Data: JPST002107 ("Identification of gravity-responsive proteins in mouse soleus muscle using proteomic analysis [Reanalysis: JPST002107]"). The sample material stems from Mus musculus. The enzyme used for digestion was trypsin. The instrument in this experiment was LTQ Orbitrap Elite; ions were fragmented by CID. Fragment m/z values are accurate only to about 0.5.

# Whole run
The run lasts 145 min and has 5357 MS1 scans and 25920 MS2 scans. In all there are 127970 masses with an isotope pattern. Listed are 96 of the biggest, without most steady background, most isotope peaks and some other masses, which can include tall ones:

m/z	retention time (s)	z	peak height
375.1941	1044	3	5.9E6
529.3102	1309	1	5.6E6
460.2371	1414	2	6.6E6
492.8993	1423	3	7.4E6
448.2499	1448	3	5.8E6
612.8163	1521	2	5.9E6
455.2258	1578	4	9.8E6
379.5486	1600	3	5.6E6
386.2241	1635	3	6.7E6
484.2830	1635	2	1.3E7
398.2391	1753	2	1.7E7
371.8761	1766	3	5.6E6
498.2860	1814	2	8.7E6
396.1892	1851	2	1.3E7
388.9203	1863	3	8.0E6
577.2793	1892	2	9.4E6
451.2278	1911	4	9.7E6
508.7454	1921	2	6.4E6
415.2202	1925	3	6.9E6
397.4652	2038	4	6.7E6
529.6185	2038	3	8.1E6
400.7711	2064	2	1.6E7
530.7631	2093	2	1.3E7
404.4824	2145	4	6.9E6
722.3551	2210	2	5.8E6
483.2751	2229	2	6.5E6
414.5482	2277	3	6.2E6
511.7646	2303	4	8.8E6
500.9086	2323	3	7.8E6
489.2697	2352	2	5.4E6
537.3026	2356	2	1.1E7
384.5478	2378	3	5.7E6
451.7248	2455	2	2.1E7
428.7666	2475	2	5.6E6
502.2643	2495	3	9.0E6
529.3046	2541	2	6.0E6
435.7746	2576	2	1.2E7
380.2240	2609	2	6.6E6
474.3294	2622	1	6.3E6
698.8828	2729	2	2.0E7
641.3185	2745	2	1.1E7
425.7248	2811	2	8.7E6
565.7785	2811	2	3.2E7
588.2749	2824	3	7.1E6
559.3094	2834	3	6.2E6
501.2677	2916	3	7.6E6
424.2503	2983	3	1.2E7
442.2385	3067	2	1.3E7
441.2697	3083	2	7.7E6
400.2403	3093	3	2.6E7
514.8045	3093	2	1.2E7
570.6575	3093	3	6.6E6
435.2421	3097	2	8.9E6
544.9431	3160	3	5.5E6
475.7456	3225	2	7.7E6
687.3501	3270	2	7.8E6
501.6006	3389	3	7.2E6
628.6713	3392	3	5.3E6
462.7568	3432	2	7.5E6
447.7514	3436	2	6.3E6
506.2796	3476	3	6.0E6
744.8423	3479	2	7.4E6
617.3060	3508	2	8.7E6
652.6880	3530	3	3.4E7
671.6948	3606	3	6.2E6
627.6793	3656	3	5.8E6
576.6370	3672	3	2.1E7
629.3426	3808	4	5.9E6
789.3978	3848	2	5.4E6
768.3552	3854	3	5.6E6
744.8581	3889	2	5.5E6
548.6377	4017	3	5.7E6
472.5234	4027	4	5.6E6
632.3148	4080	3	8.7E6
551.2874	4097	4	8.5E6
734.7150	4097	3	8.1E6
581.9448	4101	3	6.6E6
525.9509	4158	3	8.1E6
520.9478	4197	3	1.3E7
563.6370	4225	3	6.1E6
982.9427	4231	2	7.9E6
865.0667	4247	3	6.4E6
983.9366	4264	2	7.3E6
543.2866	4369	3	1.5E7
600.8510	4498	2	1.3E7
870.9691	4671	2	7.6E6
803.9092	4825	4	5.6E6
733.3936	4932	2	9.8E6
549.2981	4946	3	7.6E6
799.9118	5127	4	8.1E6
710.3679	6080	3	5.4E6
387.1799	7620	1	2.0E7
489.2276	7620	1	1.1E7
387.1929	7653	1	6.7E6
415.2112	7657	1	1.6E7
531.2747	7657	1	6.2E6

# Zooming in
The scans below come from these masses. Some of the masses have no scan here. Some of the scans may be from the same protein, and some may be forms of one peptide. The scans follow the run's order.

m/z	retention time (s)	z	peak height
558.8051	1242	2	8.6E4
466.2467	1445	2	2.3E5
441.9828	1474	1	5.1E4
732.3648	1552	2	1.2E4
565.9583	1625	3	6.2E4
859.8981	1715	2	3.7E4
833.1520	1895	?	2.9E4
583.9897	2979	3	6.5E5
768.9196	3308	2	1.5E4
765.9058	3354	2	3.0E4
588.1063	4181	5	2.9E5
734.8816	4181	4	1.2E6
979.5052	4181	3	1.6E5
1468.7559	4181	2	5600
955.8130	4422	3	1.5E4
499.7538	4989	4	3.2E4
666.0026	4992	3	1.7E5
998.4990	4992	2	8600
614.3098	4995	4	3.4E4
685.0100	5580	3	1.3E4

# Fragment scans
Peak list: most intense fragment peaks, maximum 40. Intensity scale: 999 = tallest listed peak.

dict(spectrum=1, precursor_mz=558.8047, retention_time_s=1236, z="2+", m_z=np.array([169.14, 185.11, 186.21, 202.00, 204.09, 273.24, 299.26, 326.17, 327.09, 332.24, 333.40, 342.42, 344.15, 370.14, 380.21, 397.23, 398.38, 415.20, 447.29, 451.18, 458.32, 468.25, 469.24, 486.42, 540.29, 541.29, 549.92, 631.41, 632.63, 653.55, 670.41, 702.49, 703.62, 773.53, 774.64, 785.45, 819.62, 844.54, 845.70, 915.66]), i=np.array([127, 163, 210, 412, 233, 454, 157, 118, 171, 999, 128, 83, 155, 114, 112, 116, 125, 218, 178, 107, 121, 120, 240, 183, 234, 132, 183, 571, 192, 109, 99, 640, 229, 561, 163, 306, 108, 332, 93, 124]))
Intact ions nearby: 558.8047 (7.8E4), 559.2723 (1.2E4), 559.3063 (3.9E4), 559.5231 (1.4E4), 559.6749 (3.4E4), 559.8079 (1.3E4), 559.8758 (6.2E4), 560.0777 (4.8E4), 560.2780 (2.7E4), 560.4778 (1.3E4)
Ions assigned:
mz,ion
332.24,y2
447.29,y3
631.41,y5
702.49,y6
773.53,y7
844.54,y8
915.66,y9
202.00,b2
273.24,b3
344.15,b4
415.20,b5
670.41,b8
785.45,b9
185.11,b2-NH3
326.17,b4-H2O
327.09,b4-NH3
397.23,b5-H2O
468.25,b6-H2O
469.24,b6-NH3
540.29,b7-NH3
458.32,y9++ or a6
549.92,p-H2O++
703.62,y6 M+1
774.64,y7 M+1
845.70,y8 M+1
Peptide: SNAAAAALDK(cam)K
Assignment confidence: about even
Next best: SNAAAAALDKK(cam) [less likely]
From: Myosin-7 (Myh7, Q91Z83) (or a close relative), if the peptide is right

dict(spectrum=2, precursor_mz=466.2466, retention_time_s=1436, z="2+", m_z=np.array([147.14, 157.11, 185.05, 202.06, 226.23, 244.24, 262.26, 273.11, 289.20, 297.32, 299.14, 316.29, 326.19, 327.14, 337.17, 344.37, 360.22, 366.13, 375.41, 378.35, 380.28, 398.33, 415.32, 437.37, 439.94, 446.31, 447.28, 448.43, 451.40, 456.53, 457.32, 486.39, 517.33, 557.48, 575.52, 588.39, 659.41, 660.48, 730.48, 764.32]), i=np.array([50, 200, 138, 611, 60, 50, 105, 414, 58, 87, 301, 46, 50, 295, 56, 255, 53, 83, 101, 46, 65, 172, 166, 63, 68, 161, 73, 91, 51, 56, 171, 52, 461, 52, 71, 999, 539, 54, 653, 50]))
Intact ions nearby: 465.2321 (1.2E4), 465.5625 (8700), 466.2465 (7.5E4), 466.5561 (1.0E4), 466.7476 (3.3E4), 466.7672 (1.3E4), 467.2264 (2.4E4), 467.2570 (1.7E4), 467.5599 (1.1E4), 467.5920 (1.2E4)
Ions assigned:
mz,ion
147.14,y1
262.26,y2
375.41,y3
446.31,y4
517.33,y5
588.39,y6
659.41,y7
730.48,y8
366.13,y8++
202.06,b2
273.11,b3
344.37,b4
415.32,b5
486.39,b6
557.48,b7
244.24,y2-H2O
185.05,b2-NH3
326.19,b4-H2O
327.14,b4-NH3
398.33,b5-NH3
316.29,a4
457.32,p-H2O++
660.48,y7 M+1
Peptide: SNAAAAALDK
Assignment confidence: almost certain
From: Myosin-7 (Myh7, Q91Z83) (or a close relative)

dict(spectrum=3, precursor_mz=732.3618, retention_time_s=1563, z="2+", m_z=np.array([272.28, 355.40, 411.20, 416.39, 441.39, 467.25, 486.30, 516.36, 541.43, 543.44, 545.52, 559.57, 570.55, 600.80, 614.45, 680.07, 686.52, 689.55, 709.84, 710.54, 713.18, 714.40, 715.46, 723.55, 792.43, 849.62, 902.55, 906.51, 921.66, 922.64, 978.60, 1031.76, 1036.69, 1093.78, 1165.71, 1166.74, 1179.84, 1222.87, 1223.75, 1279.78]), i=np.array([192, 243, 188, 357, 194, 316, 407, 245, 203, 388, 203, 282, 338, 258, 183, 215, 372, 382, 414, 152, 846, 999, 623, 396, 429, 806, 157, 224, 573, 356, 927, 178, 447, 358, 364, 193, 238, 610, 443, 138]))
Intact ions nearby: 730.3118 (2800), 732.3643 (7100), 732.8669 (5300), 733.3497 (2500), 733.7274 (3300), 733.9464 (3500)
Ions assigned:
mz,ion
416.39,y3
545.52,y4
792.43,y6
921.66,y7
1036.69,y8
1165.71,y9
543.44,b4
614.45,y5-H2O
411.20,b3-NH3
902.55,b7-NH3
723.55,p-H2O++
922.64,y7 M+1
1166.74,y9 M+1
Peptide: K(cam)LEDEC(cam)SELKR
Assignment confidence: less likely
Next best: (cam)-KLEDEC(cam)SELKR [less likely]; KLE(cam)DEC(cam)SELKR [less likely]; KLEDE(cam)C(cam)SELKR [less likely]
From: Myosin-7 (Myh7, Q91Z83), if the peptide is right

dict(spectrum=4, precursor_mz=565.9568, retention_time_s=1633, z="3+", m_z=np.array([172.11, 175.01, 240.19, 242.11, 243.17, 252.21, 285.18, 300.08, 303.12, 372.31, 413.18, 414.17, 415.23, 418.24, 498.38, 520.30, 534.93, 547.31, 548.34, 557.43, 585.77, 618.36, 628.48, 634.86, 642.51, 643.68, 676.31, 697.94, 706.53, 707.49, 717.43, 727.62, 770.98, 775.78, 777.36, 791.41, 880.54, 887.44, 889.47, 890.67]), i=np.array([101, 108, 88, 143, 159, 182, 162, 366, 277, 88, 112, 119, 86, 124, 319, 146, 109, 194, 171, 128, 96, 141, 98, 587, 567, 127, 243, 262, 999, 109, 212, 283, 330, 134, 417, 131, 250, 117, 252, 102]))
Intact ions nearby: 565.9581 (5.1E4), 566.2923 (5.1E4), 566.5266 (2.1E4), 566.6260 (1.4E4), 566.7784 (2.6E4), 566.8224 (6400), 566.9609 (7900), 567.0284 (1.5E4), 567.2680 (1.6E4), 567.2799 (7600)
Ions assigned:
mz,ion
303.12,y2
418.24,y3
547.31,y4
676.31,y5
777.36,y6
534.93,y8++
585.77,y9++
706.53,y11++
285.18,b2
414.17,b3
628.48,b5
791.41,b6
887.44,y7-H2O
Peptide: (carb)-IKELTYQTEEDRK
Assignment confidence: more likely than not
Next best: IK(carb)ELTYQTEEDRK [less likely]
From: Myosin-7 (Myh7, Q91Z83)

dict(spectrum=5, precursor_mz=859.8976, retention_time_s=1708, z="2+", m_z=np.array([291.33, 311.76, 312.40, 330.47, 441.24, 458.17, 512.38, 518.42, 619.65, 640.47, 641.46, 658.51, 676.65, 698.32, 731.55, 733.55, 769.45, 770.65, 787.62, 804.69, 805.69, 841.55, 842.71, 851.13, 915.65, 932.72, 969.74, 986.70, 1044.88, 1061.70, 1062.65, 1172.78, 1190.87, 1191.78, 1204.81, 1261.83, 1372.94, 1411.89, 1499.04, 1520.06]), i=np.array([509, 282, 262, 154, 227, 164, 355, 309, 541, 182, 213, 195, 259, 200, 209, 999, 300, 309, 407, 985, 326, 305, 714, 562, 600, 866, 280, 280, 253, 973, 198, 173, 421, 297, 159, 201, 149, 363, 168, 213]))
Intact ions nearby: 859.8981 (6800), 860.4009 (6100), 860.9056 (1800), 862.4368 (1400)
Ions assigned: no ion series assigned
Peptide: not identified

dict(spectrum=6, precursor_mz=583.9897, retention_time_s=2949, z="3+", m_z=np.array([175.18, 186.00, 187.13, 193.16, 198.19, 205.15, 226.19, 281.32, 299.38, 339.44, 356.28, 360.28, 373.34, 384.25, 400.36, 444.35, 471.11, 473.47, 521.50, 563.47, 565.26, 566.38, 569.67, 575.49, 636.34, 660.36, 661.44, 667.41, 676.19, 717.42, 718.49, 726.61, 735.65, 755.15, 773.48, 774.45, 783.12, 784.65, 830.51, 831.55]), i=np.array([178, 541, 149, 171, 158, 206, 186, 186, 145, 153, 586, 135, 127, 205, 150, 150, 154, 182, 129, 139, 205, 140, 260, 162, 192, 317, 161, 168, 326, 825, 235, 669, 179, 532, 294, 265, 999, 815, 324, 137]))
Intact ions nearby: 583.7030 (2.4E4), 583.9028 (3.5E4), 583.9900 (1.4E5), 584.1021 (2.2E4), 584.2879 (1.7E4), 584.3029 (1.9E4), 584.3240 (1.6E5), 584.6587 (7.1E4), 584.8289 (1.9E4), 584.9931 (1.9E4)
Ions assigned: no ion series assigned
Peptide: no reliable match

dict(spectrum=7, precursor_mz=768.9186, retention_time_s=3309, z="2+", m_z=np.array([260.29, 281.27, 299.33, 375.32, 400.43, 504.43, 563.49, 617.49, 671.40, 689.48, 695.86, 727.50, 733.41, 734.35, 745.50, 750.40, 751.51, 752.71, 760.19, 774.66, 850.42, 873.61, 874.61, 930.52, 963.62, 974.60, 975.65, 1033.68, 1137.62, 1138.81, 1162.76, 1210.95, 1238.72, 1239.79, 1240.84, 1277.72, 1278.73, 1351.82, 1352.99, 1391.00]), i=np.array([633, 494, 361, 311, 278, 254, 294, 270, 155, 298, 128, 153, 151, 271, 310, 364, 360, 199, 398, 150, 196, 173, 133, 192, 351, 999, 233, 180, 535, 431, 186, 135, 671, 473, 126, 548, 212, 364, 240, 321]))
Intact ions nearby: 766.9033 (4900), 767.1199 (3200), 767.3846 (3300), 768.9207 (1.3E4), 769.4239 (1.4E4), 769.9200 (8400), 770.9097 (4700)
Ions assigned:
mz,ion
260.29,y2
375.32,y3
504.43,y4
617.49,y5
745.50,y6
873.61,y7
974.60,y8
1137.62,y9
1238.72,y10
1351.82,y11
299.33,b3
400.43,b4
563.49,b5
1033.68,b9
1162.76,b10
1277.72,b11
727.50,y6-H2O
281.27,b3-H2O
774.66,b7-H2O
760.19,p-H2O++
975.65,y8 M+1
1138.81,y9 M+1
1239.79,y10 M+1
1278.73,b11 M+1
1352.99,y11 M+1
Peptide: GKLTYTQQLEDLK
Assignment confidence: almost certain
From: Myosin-7 (Myh7, Q91Z83)

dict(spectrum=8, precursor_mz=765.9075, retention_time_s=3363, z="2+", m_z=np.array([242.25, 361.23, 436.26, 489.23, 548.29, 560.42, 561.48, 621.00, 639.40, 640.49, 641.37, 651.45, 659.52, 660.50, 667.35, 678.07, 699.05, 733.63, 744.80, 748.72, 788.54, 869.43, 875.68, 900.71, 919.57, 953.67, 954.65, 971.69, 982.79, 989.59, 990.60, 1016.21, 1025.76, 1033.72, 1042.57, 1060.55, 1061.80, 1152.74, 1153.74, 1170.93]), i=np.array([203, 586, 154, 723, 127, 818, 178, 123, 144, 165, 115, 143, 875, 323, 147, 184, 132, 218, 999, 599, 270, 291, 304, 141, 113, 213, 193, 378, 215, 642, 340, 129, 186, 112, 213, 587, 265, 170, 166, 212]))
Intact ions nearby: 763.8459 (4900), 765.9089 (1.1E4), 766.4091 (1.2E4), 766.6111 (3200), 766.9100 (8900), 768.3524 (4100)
Ions assigned:
mz,ion
361.23,y2
489.23,y3
560.42,y4
659.52,y5
788.54,y6
875.68,y7
989.59,y8
1060.55,y9
971.69,b9
1042.57,b10
1170.93,b11
639.40,b6-NH3
953.67,b9-H2O
1025.76,b10-NH3
1152.74,b11-H2O
561.48,y4 M+1
660.50,y5 M+1
990.60,y8 M+1
Peptide: VLSK(carb)ANSEVAQWR
Assignment confidence: more likely than not
Next best: (carb)-VLSKANSEVAQWR [less likely]
From: Myosin-7 (Myh7, Q91Z83) (or a close relative)

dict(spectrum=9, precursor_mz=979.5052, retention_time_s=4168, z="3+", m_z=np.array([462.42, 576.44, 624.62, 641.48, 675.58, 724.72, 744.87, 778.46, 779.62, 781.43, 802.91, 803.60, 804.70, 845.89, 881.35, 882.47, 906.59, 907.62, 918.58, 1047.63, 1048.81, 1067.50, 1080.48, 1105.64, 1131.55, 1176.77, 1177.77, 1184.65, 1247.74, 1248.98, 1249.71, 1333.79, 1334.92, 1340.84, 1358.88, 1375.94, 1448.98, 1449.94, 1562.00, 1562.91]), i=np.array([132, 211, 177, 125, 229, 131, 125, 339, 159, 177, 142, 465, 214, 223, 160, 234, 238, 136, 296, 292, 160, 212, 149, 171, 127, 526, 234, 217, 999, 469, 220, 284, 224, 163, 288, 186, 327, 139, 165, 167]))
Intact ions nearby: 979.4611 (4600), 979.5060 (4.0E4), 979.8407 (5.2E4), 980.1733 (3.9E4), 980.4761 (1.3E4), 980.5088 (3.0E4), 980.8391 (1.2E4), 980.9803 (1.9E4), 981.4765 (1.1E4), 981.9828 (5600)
Ions assigned:
mz,ion
462.42,y4
576.44,y5
675.58,y6
803.60,y7
918.58,y8
1047.63,y9
1176.77,y10
1247.74,y11
624.62,y11++
1375.94,y12
744.87,y13++
802.91,y14++
1080.48,y19++
641.48,b6
778.46,b7
906.59,b8
1105.64,b10
1333.79,b12
1448.98,b13
1562.00,b14
781.43,b14++
845.89,b15++
881.35,b16++
1067.50,b19++
1131.55,b20++
779.62,b7 M+1
804.70,y7 M+1
907.62,b8 M+1
1048.81,y9 M+1
1177.77,y10 M+1
1334.92,b12 M+1
1449.94,b13 M+1
1562.91,b14 M+1
Peptide: KALQEAHQQALDDLQAEEDKVNTLTK
Assignment confidence: almost certain
From: Myosin-7 (Myh7, Q91Z83) (or a close relative)

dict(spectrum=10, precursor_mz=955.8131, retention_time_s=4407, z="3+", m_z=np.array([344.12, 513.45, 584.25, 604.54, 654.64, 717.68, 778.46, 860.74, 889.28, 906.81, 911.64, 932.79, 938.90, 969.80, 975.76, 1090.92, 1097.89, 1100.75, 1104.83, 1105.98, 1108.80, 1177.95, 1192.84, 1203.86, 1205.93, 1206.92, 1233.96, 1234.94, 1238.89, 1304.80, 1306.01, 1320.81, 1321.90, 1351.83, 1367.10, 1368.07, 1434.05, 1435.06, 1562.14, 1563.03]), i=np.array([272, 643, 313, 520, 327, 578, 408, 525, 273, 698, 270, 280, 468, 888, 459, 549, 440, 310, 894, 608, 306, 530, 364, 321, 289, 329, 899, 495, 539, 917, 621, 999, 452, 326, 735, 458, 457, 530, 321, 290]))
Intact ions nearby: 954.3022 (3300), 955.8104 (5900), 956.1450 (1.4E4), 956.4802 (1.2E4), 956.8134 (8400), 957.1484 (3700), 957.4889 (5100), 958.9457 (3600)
Ions assigned:
mz,ion
860.74,y7
975.76,y8
1104.83,y9
1233.96,y10
1304.80,y11
1108.80,y19++
513.45,b5
778.46,b7
906.81,b8
1090.92,b10
1205.93,b11
1320.81,b12
1434.05,b13
1562.14,b14
1105.98,y9 M+1
1234.94,y10 M+1
1321.90,b12 M+1
1563.03,b14 M+1
Peptide: ALQEAHQQALDDLQAEEDK(cam)VNTLTK
Assignment confidence: about even
Next best: ALQEAHQQALDDLQAEED(cam)KVNTLTK [less likely]
From: Myosin-7 (Myh7, Q91Z83) (or a close relative), if the peptide is right

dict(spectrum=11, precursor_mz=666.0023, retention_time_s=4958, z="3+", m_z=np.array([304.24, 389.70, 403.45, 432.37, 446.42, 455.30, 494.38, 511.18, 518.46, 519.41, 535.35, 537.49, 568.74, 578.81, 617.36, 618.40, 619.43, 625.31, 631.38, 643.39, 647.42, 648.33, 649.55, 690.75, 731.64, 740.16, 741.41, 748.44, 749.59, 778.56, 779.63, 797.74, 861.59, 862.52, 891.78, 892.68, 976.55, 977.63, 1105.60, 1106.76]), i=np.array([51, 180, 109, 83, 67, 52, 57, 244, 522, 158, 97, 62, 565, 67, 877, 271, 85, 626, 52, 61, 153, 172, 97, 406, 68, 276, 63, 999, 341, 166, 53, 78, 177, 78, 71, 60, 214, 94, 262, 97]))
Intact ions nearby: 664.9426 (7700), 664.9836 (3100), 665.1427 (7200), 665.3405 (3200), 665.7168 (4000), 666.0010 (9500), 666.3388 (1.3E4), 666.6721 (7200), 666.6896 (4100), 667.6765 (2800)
Ions assigned:
mz,ion
304.24,y2
403.45,y3
518.46,y4
617.36,y5
748.44,y6
861.59,y7
976.55,y8
1105.60,y9
535.35,b4
778.56,b6
389.70,b6++
891.78,b7
446.42,b7++
511.18,b8++
568.74,b9++
625.31,b10++
690.75,b11++
740.16,b12++
797.74,b13++
631.38,b5-H2O
519.41,y4 M+1
618.40,y5 M+1
749.59,y6 M+1
779.63,b6 M+1
862.52,y7 M+1
977.63,y8 M+1
1106.76,y9 M+1
Peptide: HRLQNEIEDLMVDVER
Assignment confidence: almost certain
From: Myosin-7 (Myh7, Q91Z83) (or a close relative)

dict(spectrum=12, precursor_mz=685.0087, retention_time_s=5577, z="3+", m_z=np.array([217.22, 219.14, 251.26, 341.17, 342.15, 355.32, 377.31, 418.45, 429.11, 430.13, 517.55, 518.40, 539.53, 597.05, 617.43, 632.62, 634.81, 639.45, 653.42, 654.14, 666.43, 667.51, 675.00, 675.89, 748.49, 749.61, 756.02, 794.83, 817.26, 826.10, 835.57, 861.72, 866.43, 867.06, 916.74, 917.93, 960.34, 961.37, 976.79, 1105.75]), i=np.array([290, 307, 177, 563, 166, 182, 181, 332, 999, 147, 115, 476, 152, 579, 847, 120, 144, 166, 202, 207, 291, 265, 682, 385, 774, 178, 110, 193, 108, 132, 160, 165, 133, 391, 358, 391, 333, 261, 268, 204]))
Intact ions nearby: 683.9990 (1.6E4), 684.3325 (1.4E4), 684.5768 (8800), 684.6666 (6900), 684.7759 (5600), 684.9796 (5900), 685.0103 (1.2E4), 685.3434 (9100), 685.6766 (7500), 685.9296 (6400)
Ions assigned:
mz,ion
518.40,y4
617.43,y5
748.49,y6
1105.75,y9
835.57,b6
418.45,b6++
539.53,b8++
597.05,b9++
653.42,b10++
826.10,b13++
749.61,y6 M+1
Peptide: (cam)-HRLQNEIEDLMVDVER
Assignment confidence: less likely
Next best: H(cam)RLQNEIEDLMVDVER [less likely]; HRLQNE(cam)IEDLMVDVER [less likely]
From: Myosin-7 (Myh7, Q91Z83) (or a close relative), if the peptide is right

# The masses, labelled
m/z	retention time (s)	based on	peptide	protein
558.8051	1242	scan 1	SNAAAAALDK(cam)K (uncertain)	Myh7 (or a close relative), if the peptide is right
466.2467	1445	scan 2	SNAAAAALDK	Myh7 (or a close relative)
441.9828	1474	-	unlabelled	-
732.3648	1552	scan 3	K(cam)LEDEC(cam)SELKR (only a guess)	Myh7, if the peptide is right
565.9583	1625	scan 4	(carb)-IKELTYQTEEDRK (site uncertain)	Myh7
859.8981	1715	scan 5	unlabelled	-
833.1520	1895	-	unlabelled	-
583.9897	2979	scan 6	unlabelled	-
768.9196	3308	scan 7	GKLTYTQQLEDLK	Myh7
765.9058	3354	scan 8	VLSK(carb)ANSEVAQWR (site uncertain)	Myh7 (or a close relative)
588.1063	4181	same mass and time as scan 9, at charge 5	KALQEAHQQALDDLQAEEDKVNTLTK	Myh7 (or a close relative)
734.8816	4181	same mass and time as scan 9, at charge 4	KALQEAHQQALDDLQAEEDKVNTLTK	Myh7 (or a close relative)
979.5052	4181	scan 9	KALQEAHQQALDDLQAEEDKVNTLTK	Myh7 (or a close relative)
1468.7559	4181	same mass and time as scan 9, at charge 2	KALQEAHQQALDDLQAEEDKVNTLTK	Myh7 (or a close relative)
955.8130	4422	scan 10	ALQEAHQQALDDLQAEEDK(cam)VNTLTK (uncertain)	Myh7 (or a close relative), if the peptide is right
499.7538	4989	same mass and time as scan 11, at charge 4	HRLQNEIEDLMVDVER	Myh7 (or a close relative)
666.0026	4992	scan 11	HRLQNEIEDLMVDVER	Myh7 (or a close relative)
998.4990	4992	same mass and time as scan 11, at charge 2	HRLQNEIEDLMVDVER	Myh7 (or a close relative)
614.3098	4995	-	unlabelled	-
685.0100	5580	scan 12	(cam)-HRLQNEIEDLMVDVER (only a guess)	Myh7 (or a close relative), if the peptide is right

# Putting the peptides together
- Scans 2, 4, 7, 8, 9 and 11: 6 peptides of Myosin-7 (Myh7, Q91Z83). These scans cover residues 997-1022, 1304-1316, 1360-1372, 1419-1444 and 1847-1859 of its 1935 residues. 4 of the peptides could also come from a close relative. Scans 1, 3, 10 and 12 may belong here too.